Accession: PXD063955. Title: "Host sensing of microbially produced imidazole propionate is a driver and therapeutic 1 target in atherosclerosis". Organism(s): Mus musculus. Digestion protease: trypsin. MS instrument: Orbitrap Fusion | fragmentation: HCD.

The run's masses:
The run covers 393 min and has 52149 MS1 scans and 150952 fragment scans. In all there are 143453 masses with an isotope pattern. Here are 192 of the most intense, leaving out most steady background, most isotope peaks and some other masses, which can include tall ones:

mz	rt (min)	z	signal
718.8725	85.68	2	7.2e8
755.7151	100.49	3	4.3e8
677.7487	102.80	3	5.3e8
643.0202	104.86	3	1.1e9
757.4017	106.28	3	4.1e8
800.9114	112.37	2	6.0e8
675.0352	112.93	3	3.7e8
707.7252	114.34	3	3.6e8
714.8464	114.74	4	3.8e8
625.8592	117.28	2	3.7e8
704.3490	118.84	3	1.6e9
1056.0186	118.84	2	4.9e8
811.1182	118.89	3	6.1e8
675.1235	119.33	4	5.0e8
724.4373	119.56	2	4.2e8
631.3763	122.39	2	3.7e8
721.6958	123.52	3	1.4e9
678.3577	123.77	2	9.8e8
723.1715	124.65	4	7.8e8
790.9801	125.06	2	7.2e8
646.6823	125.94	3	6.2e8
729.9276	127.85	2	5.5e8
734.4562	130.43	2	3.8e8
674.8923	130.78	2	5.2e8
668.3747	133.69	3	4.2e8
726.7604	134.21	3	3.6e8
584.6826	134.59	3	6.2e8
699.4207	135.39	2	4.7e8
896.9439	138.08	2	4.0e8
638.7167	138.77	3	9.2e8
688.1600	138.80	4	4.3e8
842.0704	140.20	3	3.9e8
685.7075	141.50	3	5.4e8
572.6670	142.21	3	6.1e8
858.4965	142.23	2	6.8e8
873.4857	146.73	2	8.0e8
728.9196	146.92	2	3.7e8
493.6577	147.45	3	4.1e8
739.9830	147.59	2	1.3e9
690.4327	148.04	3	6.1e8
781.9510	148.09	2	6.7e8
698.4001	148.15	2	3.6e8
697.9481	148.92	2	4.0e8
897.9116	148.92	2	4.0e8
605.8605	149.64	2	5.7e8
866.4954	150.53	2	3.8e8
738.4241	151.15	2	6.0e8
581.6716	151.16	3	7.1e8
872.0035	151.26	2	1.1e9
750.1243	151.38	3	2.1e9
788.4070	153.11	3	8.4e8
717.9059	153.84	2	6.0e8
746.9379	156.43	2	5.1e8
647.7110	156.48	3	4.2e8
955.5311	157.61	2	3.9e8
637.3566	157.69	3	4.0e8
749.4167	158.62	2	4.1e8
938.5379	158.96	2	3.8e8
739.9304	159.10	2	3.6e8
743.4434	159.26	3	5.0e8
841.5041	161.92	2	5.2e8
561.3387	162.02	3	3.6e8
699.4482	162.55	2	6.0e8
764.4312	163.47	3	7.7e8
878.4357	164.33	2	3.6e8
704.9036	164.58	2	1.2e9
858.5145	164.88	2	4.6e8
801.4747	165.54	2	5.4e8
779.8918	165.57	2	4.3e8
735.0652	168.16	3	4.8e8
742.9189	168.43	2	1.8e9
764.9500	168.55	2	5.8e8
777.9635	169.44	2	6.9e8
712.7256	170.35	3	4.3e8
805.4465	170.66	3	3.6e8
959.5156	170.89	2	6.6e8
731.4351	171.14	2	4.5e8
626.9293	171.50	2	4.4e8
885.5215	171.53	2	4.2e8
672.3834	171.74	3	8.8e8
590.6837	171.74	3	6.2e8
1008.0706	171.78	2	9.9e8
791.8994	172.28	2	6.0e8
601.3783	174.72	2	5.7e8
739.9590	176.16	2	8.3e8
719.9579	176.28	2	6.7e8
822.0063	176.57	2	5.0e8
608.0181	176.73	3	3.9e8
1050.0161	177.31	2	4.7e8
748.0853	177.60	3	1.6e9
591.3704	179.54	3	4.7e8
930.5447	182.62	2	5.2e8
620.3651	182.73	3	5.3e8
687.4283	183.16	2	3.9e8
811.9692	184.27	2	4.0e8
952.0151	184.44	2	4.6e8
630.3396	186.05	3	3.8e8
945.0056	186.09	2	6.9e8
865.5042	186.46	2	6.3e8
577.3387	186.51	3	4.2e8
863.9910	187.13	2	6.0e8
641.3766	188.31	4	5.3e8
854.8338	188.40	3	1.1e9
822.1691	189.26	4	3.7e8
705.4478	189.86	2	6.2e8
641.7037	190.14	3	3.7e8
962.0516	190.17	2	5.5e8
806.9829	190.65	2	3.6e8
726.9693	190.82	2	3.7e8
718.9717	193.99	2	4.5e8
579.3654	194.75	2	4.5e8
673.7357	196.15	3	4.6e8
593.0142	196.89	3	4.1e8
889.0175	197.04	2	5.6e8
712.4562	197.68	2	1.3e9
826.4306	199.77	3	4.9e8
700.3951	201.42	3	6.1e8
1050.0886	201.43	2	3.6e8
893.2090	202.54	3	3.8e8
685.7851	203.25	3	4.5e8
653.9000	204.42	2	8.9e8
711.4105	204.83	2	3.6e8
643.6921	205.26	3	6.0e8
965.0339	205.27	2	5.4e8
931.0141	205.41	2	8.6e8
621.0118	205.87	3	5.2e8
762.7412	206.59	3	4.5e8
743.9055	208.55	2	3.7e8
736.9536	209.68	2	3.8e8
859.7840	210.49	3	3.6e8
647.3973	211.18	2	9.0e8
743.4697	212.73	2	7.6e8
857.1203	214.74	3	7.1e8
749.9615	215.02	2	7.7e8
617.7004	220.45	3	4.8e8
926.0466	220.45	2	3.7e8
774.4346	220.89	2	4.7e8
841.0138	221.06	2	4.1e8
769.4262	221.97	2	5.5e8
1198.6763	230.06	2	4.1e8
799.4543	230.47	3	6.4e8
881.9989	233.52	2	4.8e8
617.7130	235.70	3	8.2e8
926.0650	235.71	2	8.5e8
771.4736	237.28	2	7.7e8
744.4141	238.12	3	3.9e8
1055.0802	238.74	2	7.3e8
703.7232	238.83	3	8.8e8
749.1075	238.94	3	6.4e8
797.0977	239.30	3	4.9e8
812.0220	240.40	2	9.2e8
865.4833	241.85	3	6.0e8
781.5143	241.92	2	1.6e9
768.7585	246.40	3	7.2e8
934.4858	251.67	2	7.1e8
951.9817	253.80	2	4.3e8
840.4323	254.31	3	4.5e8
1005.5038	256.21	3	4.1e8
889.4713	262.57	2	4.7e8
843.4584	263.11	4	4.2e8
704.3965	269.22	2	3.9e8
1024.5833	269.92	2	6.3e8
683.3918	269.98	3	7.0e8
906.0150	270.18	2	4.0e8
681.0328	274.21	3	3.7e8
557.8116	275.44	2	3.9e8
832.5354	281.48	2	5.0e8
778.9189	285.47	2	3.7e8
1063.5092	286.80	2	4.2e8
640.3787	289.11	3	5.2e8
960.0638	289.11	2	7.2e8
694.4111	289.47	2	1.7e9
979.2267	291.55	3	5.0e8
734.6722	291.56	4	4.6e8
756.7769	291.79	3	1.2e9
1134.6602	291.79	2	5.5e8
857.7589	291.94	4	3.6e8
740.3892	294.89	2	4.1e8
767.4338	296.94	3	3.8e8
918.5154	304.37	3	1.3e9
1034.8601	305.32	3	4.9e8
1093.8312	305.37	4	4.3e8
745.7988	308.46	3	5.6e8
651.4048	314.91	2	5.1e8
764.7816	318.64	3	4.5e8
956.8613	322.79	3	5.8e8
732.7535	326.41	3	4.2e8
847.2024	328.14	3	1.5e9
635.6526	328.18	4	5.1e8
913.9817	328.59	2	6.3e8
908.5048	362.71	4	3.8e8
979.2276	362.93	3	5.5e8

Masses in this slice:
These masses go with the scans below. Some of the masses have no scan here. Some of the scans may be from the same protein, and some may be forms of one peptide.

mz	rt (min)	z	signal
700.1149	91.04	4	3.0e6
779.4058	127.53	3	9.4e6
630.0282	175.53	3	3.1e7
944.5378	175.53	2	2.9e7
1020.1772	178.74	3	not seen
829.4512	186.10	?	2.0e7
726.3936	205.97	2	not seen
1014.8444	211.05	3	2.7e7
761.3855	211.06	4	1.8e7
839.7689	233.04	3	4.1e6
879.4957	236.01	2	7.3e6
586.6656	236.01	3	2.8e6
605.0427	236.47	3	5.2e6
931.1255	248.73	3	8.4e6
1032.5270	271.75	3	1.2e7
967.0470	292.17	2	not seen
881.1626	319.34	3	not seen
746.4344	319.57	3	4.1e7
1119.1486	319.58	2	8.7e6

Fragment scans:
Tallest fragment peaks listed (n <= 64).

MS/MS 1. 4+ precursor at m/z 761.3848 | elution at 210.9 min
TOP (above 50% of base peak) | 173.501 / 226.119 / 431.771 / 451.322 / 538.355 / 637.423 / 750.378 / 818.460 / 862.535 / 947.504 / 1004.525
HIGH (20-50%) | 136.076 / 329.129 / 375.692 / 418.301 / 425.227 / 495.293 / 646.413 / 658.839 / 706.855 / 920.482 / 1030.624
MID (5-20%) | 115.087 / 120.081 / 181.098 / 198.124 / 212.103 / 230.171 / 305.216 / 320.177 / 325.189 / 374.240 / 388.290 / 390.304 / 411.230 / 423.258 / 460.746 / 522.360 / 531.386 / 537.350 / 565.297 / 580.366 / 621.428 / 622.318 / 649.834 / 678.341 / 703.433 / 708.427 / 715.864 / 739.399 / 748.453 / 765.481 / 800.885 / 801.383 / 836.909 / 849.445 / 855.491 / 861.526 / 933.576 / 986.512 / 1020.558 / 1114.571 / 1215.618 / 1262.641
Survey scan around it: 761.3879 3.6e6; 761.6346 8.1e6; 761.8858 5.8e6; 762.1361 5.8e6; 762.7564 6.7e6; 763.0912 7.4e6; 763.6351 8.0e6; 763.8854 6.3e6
Annotation:
y1	451.322
y2	538.355
y3	637.423
y4	765.481
y5	862.535
y5++	431.771
y6	933.576
y7	1030.624
b1	418.301
b2	531.386
b3	646.413
b4	703.433
b5	818.460
b6	947.504
b7	1004.525
b9	1215.618
y4-NH3	748.453
y4-H2O++	374.240
y5-NH3++	423.258
b7-H2O	986.512
a1	390.304
internal PQ-CO	198.124
internal PN	212.103
internal PQ	226.119
internal PQV	325.189
internal C(cam)PA	329.129
immonium Y	136.076
tag ion	305.216
Match: (tmtpro)-LLDGDEGPNTGGMGAYC(cam)PAPQVSK(tmtpro) (confidence 99%)
Protein: Trifunctional purine biosynthetic protein adenosine-3 (Gart, Q64737)

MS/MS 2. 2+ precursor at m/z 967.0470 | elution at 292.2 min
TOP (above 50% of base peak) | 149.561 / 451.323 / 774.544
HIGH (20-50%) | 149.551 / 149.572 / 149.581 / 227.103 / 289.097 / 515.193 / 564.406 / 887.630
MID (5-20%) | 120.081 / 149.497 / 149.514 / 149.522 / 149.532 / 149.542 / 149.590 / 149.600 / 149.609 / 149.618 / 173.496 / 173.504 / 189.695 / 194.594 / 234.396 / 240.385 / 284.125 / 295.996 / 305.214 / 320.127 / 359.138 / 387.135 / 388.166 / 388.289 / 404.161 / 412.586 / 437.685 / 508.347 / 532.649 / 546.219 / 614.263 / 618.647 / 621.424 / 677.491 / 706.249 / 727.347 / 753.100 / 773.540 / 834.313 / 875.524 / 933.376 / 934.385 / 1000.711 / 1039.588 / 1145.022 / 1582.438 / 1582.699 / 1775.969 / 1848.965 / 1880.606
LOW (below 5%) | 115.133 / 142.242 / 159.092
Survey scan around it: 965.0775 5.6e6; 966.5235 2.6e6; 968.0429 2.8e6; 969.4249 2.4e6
Annotation:
y1	451.323
y2	564.406
y3	677.491
y4	774.544
y5	887.630
y6	1000.711
b3	320.127
b5	546.219
b6	706.249
b7	834.313
b8	933.376
internal PEC(cam)	387.135
internal C(cam)QV	388.166
internal PEC(cam)Q	515.193
internal PEC(cam)QV	614.263
internal PEC(cam)QVI	727.347
immonium F	120.081
tag ion	305.214
b8 isotope	934.385
Match: FGDPEC(cam)QVILPLLK(tmtpro) (confidence 99%)
Protein: Trifunctional purine biosynthetic protein adenosine-3 (Gart, Q64737)

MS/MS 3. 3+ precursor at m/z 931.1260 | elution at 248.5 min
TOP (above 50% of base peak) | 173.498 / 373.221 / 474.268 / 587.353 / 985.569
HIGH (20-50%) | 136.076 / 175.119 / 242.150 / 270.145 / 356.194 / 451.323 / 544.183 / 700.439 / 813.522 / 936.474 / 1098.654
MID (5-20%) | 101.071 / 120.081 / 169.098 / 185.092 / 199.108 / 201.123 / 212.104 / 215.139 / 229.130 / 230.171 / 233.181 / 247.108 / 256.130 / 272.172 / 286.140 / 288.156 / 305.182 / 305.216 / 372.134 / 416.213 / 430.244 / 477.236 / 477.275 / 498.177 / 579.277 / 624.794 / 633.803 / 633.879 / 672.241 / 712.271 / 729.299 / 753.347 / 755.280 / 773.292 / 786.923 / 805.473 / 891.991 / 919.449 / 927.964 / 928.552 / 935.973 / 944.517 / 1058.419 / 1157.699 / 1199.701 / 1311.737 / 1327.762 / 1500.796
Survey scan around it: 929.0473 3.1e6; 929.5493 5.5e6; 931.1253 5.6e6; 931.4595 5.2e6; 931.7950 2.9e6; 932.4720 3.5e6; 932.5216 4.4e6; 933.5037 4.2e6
Annotation:
y1	175.119
y3	373.221
y4	474.268
y5	587.353
y6	700.439
y7	813.522
y8	928.552
y9	985.569
y10	1098.654
y11	1199.701
y12	1327.762
y18++	935.973
b3	288.156
b4	416.213
b5	579.277
b7	753.347
y3-NH3	356.194
b3-H2O	270.145
internal PA	169.098
internal SP	185.092
internal TP	199.108
internal SL	201.123
internal PGG	212.104
internal TL	215.139
internal LQ	242.150
internal SPA	256.130
internal LGD	286.140
internal PGGC(cam)	372.134
internal PGGC(cam)GD	544.183
immonium Q	101.071
immonium Y	136.076
y18++ isotope	936.474
Match: SSLQYSSPAPGGC(cam)GDQTLGDLLLTPTR (confidence 99%)
Protein: Trifunctional purine biosynthetic protein adenosine-3 (Gart, Q64737)

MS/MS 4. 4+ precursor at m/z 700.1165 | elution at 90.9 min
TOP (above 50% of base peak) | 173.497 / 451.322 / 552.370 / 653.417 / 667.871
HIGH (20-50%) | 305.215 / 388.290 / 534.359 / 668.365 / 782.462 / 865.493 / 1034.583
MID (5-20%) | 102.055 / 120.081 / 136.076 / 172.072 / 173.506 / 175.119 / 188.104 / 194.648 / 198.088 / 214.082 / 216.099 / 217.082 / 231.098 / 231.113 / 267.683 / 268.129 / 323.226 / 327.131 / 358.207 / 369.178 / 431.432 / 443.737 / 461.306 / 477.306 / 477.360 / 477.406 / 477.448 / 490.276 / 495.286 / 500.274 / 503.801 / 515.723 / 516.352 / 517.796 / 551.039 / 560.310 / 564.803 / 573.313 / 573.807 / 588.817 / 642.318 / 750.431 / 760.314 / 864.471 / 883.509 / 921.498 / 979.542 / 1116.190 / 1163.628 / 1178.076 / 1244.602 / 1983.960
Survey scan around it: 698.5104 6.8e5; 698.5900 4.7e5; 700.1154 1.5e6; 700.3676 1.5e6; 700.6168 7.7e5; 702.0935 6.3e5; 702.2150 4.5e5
Annotation: -
Match: unassigned

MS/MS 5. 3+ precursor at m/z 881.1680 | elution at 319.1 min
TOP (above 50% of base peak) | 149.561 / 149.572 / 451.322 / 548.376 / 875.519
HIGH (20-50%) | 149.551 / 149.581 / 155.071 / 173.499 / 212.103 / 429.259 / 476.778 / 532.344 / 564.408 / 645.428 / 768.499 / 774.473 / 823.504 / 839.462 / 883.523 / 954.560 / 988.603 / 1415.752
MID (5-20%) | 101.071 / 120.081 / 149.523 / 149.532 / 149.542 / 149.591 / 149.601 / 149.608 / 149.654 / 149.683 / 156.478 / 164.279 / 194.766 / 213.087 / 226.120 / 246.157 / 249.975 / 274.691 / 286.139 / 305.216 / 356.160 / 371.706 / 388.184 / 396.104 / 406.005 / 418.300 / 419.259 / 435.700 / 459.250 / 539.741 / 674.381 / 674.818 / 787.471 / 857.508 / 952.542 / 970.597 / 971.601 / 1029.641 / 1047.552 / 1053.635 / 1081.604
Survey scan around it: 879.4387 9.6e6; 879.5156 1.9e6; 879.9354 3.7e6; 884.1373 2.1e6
Annotation:
y1	451.322
y2	564.408
y4	768.499
y5	883.523
y6	954.560
y7	1053.635
b1	419.259
b2	532.344
b3	645.428
b4	774.473
b5	875.519
b6	988.603
b5-H2O	857.508
b6-H2O	970.597
internal VAN(deam)	286.139
immonium Q	101.071
immonium F	120.081
tag ion	305.216
Match: (tmtpro)-NLIETIQTNGSLVAN(deam)GFLK(tmtpro) (confidence 90%)
Protein: Trifunctional purine biosynthetic protein adenosine-3 (Gart, Q64737)

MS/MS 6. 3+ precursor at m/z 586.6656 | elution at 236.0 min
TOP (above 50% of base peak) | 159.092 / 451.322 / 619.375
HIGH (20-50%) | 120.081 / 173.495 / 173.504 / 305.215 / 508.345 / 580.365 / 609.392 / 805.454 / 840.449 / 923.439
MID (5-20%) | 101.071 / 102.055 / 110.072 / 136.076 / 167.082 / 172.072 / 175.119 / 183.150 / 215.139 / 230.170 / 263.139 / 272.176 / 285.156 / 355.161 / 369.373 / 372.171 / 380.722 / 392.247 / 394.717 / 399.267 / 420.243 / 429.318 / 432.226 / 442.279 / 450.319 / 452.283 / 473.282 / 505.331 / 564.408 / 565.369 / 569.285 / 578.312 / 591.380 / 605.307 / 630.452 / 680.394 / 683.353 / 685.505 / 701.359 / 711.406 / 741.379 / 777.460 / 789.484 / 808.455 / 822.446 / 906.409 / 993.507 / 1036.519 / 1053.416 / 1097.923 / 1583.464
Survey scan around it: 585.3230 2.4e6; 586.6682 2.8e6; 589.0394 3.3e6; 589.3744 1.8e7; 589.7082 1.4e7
Annotation:
y1	451.322
y2	580.365
y3	711.406
y4	840.449
b1	392.247
b2	505.331
b3	619.375
b4	805.454
y4-H2O	822.446
a3	591.380
a4	777.460
immonium E	102.055
immonium W	159.092
tag ion	305.215
Match: (tmtpro)-SLNWLEMEK(tmtpro) (confidence 99%)
Protein: Proteasome assembly chaperone 2 (Psmg2, Q9EST4)

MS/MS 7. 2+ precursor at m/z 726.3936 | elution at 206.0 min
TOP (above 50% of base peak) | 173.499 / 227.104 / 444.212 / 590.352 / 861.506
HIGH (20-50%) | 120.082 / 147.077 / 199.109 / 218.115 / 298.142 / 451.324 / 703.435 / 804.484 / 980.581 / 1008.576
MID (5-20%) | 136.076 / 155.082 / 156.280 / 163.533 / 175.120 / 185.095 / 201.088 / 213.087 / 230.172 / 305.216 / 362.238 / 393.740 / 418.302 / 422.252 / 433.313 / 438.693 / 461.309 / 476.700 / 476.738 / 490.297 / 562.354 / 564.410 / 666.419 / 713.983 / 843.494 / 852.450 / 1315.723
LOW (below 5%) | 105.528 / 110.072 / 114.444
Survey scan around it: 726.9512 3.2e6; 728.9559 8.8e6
Annotation:
y1	147.077
y2	218.115
y4	444.212
b1	362.238
b2	461.309
b3	590.352
b4	703.435
b5	804.484
b6	861.506
b7	1008.576
y2-NH3	201.088
b6-H2O	843.494
a2	433.313
a3	562.354
a7	980.581
internal PE-CO	199.109
internal PE	227.104
internal PEA	298.142
immonium F	120.082
tag ion	305.216
Match: (tmtpro)-GVEITGFPEAQ (confidence 99%)
Protein: Trifunctional purine biosynthetic protein adenosine-3 (Gart, Q64737)

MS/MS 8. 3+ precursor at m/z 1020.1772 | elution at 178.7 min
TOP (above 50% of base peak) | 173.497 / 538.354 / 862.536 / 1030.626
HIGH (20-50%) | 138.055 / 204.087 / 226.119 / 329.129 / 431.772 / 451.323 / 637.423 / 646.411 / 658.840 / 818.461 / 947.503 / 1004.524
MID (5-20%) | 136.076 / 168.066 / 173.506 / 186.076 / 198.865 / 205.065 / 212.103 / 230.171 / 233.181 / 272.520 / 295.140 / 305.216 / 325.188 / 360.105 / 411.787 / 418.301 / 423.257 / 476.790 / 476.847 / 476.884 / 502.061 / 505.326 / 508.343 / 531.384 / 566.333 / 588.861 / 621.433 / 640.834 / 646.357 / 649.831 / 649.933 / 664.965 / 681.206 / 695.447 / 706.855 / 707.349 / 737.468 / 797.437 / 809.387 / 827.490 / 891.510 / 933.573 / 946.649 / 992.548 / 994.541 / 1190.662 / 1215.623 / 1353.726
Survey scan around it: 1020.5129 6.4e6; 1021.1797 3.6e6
Against scan 1, this peptide measures about 16.00 Da heavier. The peaks in common include that scan's b9, y1, y2, y3, y5, y5++, y6 and y7.
Annotation:
y1	451.323
y2	538.354
y3	637.423
y5	862.536
y5++	431.772
y6	933.573
y7	1030.626
y8	1190.662
y9	1353.726
b1	418.301
b2	531.384
b3	646.411
b5	818.461
b6	947.503
b7	1004.524
b9	1215.623
y5-NH3++	423.257
internal GM(ox)	205.065
internal PN	212.103
internal PQ	226.119
internal PQV	325.188
internal C(cam)PA	329.129
immonium Y	136.076
tag ion	305.216
Match: (tmtpro)-LLDGDEGPNTGGM(ox)GAYC(cam)PAPQVSK(tmtpro) (confidence 99%)
Protein: Trifunctional purine biosynthetic protein adenosine-3 (Gart, Q64737)

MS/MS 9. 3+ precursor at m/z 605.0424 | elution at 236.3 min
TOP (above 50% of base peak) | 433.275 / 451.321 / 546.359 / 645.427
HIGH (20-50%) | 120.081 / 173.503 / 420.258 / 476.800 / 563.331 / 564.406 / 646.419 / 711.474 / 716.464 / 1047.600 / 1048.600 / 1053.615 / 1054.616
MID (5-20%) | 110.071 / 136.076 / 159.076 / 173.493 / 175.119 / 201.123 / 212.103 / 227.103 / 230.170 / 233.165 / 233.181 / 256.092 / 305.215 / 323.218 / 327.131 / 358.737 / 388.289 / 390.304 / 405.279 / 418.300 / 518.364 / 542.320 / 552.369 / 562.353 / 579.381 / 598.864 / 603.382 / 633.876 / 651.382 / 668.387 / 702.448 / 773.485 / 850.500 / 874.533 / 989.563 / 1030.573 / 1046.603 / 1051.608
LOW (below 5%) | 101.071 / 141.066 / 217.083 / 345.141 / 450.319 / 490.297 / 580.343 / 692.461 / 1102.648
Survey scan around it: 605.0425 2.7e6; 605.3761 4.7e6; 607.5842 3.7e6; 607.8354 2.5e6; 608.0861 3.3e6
Annotation: -
Match: unassigned

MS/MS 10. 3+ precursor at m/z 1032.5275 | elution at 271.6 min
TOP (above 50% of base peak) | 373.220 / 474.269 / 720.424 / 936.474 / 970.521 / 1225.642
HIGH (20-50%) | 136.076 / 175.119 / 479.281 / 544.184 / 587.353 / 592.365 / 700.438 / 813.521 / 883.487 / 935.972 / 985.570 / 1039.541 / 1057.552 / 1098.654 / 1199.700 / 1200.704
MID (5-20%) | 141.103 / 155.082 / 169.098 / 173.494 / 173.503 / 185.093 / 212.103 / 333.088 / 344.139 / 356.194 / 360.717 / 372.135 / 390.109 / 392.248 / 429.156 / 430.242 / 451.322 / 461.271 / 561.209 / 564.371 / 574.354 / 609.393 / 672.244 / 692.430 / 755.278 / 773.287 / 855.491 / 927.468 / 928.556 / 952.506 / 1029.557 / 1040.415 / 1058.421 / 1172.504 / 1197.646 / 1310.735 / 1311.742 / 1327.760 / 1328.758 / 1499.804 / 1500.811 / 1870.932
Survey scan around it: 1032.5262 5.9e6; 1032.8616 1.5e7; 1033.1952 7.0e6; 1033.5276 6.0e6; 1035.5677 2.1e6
Against scan 3, the neutral mass is about 304.20 Da heavier. The peaks in common include scan 3's y6, y7, y8, y9, y10, y11, y12 and y18++. Shifted by that mass: that scan's b3 to 592.365, b4 to 720.424, b5 to 883.487, b7 to 1057.552.
Annotation:
y1	175.119
y3	373.220
y4	474.269
y5	587.353
y6	700.438
y7	813.521
y8	928.556
y9	985.570
y10	1098.654
y11	1199.700
y12	1327.760
y14	1499.804
y18	1870.932
y18++	935.972
b1	392.248
b2	479.281
b3	592.365
b4	720.424
b5	883.487
b6	970.521
b7	1057.552
b9	1225.642
y3-NH3	356.194
y12-NH3	1310.735
y18-NH3++	927.468
b2-H2O	461.271
b3-H2O	574.354
b6-H2O	952.506
b7-H2O	1039.541
a3	564.371
a4	692.430
a5	855.491
a7	1029.557
a9	1197.646
internal PA-CO	141.103
internal PG	155.082
internal PA	169.098
internal SP	185.093
internal PGG	212.103
internal C(cam)GD	333.088
internal PGGC(cam)	372.135
internal GC(cam)GD	390.109
internal PGGC(cam)G	429.156
internal PGGC(cam)GD	544.184
immonium Y	136.076
y18++ isotope	936.474
y11 isotope	1200.704
y12-NH3 isotope	1311.742
y12 isotope	1328.758
y14 isotope	1500.811
Match: (tmtpro)-SSLQYSSPAPGGC(cam)GDQTLGDLLLTPTR (confidence 99%)
Protein: Trifunctional purine biosynthetic protein adenosine-3 (Gart, Q64737)

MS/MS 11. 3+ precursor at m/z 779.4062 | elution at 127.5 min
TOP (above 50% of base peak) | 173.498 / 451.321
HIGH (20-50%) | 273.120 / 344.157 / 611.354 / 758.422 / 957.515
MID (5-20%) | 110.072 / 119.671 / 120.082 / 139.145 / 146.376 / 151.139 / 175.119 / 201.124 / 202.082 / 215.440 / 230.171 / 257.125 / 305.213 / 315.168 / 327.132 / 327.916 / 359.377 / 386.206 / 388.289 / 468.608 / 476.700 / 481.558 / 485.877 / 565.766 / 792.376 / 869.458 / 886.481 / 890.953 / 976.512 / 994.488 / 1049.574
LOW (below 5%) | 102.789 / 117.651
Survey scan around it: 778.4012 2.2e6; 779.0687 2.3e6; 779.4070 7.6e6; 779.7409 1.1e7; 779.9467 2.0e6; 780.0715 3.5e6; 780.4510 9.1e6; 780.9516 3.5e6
Annotation:
y1	451.321
y2	611.354
y3	758.422
y4	886.481
y5	957.515
y13++	890.953
b2	201.124
b3	315.168
b4	386.206
y4-NH3	869.458
internal SN	202.082
internal NAA	257.125
internal SNA	273.120
internal SNAA	344.157
immonium H	110.072
immonium F	120.082
tag ion	305.213
Match: ISNAAVSVNDHSALAQFC(cam)K(tmtpro) (confidence 99%)
Protein: Trifunctional purine biosynthetic protein adenosine-3 (Gart, Q64737)

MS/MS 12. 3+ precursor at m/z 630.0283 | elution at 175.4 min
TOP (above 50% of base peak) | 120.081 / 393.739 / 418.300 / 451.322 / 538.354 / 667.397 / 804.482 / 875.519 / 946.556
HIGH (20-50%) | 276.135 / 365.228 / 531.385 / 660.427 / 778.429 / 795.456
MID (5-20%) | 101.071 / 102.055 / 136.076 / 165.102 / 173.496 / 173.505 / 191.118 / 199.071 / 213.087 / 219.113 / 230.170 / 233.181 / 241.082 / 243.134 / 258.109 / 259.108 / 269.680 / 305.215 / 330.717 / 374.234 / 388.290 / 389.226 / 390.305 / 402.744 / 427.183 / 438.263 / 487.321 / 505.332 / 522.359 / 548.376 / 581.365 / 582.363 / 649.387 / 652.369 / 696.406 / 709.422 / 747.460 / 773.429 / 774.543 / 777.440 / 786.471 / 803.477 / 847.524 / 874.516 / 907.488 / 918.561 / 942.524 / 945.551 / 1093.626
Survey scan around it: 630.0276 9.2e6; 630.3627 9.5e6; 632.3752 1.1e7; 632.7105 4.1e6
Annotation:
y1	451.322
y2	538.354
y2++	269.680
b1	418.300
b2	531.385
a1	390.305
tag ion	305.215
Match: (tmtpro)-LLSAWMTGWSK(tmtpro) (confidence 95%)
Protein: Predicted gene, EG545963 (EG545963, Q3UWF3)

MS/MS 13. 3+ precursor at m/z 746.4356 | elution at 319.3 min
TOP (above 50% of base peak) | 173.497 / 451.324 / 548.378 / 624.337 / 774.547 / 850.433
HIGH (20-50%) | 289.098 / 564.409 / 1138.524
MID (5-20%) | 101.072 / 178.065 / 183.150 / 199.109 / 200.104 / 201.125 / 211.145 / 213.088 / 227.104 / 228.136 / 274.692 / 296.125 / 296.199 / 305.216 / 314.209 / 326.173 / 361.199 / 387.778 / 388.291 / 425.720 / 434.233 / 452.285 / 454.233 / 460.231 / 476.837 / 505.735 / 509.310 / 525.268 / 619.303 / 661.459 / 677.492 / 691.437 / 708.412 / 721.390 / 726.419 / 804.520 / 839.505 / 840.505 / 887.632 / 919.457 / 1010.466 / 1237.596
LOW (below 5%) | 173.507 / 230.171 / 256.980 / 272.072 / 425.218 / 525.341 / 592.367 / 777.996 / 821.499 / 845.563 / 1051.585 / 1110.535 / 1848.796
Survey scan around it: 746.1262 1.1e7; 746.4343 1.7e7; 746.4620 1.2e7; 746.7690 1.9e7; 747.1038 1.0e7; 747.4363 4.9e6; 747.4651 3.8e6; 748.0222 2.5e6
Relative to scan 2, the neutral mass is about 304.21 Da heavier. Shared peaks include that scan's y1, y2, y3, y4 and y5. Moved by the same mass: that scan's b3 to 624.337, b5 to 850.433, b6 to 1010.466, b7 to 1138.524, b8 to 1237.596.
Annotation:
y1	451.324
y2	564.409
y3	677.492
y4	774.547
y4++	387.778
y5	887.632
b1	452.285
b2	509.310
b3	624.337
b4	721.390
b5	850.433
b6	1010.466
b7	1138.524
b8	1237.596
a7	1110.535
internal LP-CO	183.150
internal PE-CO	199.109
internal LP	211.145
internal DP	213.088
internal PE	227.104
internal QV	228.136
internal C(cam)Q	289.098
immonium Q	101.072
tag ion	305.216
Match: (tmtpro)-FGDPEC(cam)QVILPLLK(tmtpro) (confidence 99%)
Protein: Trifunctional purine biosynthetic protein adenosine-3 (Gart, Q64737)

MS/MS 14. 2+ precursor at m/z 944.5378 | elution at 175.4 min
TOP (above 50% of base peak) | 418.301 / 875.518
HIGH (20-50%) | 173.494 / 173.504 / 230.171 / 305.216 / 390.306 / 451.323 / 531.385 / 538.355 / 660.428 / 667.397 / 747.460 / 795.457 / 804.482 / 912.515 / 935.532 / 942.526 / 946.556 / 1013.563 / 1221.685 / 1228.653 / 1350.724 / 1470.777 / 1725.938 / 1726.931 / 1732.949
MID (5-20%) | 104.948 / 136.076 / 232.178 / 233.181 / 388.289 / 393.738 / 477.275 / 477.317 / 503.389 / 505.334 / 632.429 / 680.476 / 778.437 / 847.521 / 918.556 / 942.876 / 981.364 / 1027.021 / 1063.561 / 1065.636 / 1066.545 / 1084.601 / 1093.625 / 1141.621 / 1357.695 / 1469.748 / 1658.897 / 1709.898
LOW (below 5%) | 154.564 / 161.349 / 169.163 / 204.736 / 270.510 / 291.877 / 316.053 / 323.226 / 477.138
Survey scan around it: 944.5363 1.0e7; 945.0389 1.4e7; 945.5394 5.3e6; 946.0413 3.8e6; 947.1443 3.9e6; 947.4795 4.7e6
Same neutral mass as scan 12, in a different charge state and at about the same time. Recurring here: scan 12's b1, b2, y1 and y2.
Annotation:
y1	451.323
y2	538.355
y9	1357.695
y10	1470.777
b1	418.301
b2	531.385
b9	1350.724
a1	390.306
a2	503.389
parent-H2O++	935.532
tag ion	305.216
Match: (tmtpro)-LLSAWMTGWSK(tmtpro) (confidence 98%)
Protein: Predicted gene, EG545963 (EG545963, Q3UWF3)

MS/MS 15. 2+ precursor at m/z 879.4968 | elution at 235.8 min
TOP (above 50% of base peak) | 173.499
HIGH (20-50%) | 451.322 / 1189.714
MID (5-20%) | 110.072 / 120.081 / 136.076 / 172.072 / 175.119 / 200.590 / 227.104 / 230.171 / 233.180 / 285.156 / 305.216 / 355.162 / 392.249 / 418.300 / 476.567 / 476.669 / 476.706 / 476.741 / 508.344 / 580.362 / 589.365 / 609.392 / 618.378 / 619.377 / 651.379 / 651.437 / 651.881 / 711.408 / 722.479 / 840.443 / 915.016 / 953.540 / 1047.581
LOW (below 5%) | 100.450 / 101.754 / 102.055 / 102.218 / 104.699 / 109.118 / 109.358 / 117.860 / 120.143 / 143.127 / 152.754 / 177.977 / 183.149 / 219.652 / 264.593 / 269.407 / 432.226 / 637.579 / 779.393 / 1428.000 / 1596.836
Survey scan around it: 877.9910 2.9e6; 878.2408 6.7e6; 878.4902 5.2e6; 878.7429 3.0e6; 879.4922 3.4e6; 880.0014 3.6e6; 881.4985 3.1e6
The same neutral mass as scan 6, in a different charge state and at about the same time. Shared peaks include that scan's b1, b3, y1, y2, y3 and y4.
Annotation:
y1	451.322
y2	580.362
y3	711.408
y4	840.443
y5	953.540
b1	392.249
b3	619.377
b6	1047.581
immonium E	102.055
tag ion	305.216
Match: (tmtpro)-SLNWLEMEK(tmtpro) (confidence 99%)
Protein: Proteasome assembly chaperone 2 (Psmg2, Q9EST4)

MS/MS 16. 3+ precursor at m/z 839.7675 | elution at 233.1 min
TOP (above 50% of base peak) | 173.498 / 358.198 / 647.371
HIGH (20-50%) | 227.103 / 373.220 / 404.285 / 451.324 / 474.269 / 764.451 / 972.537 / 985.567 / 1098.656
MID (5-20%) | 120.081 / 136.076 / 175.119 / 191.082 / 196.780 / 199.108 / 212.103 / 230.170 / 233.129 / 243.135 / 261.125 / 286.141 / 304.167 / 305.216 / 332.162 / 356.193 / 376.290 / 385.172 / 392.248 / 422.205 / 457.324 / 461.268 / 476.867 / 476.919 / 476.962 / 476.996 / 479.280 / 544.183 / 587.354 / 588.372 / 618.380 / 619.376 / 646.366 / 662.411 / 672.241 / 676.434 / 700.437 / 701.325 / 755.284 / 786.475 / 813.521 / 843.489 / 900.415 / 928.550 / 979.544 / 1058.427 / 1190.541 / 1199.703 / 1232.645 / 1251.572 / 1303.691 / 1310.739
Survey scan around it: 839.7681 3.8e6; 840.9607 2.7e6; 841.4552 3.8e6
Against scan 3, this peptide measures about 274.08 Da lighter. The peaks in common include that scan's y4, y5, y6, y7, y8, y9, y10 and y11. Moved by the same mass: that scan's b7 to 479.280 (b2 here).
Annotation:
y1	175.119
y3	373.220
y4	474.269
y5	587.354
y6	700.437
y7	813.521
y8	928.550
y9	985.567
y10	1098.656
y11	1199.703
b1	392.248
b2	479.280
b4	647.371
b10	1190.541
y3-NH3	356.193
y12-NH3	1310.739
b2-H2O	461.268
a4	619.376
internal PGG	212.103
internal LGD	286.141
internal PGGC(cam)GD	544.183
tag ion	305.216
Match: (tmtpro)-SSPAPGGC(cam)GDQTLGDLLLTPTR (confidence 99%)
Protein: Trifunctional purine biosynthetic protein adenosine-3 (Gart, Q64737)

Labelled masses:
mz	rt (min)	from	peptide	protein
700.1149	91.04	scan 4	unknown	-
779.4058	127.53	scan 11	ISNAAVSVNDHSALAQFC(cam)K(tmtpro)	Gart
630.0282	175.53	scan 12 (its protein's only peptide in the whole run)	(tmtpro)-LLSAWMTGWSK(tmtpro)	Predicted gene, EG545963 (Q3UWF3) (rests on one peptide)
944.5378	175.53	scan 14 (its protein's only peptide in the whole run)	(tmtpro)-LLSAWMTGWSK(tmtpro)	Predicted gene, EG545963 (Q3UWF3) (rests on one peptide)
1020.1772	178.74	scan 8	(tmtpro)-LLDGDEGPNTGGM(ox)GAYC(cam)PAPQVSK(tmtpro)	Gart
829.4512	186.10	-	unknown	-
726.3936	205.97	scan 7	(tmtpro)-GVEITGFPEAQ	Gart
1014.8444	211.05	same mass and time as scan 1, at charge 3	(tmtpro)-LLDGDEGPNTGGMGAYC(cam)PAPQVSK(tmtpro)	Gart
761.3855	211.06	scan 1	(tmtpro)-LLDGDEGPNTGGMGAYC(cam)PAPQVSK(tmtpro)	Gart
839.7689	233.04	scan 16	(tmtpro)-SSPAPGGC(cam)GDQTLGDLLLTPTR	Gart
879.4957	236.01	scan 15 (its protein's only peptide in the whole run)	(tmtpro)-SLNWLEMEK(tmtpro)	Psmg2 (rests on one peptide)
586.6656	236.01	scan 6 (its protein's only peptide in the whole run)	(tmtpro)-SLNWLEMEK(tmtpro)	Psmg2 (rests on one peptide)
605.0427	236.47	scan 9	unknown	-
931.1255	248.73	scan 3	SSLQYSSPAPGGC(cam)GDQTLGDLLLTPTR	Gart
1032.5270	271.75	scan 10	(tmtpro)-SSLQYSSPAPGGC(cam)GDQTLGDLLLTPTR	Gart
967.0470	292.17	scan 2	FGDPEC(cam)QVILPLLK(tmtpro)	Gart
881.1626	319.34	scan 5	(tmtpro)-NLIETIQTNGSLVAN(deam)GFLK(tmtpro)	Gart
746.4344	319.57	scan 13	(tmtpro)-FGDPEC(cam)QVILPLLK(tmtpro)	Gart
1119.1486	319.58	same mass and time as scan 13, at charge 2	(tmtpro)-FGDPEC(cam)QVILPLLK(tmtpro)	Gart

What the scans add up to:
- Scans 1, 2, 3, 5, 7, 8, 10, 11, 13 and 16: 7 peptides of Trifunctional purine biosynthetic protein adenosine-3 (Gart, Q64737). These scans cover residues 45-63, 221-244, 293-306, 351-361, 634-660 and 780-798 of its 1010 residues.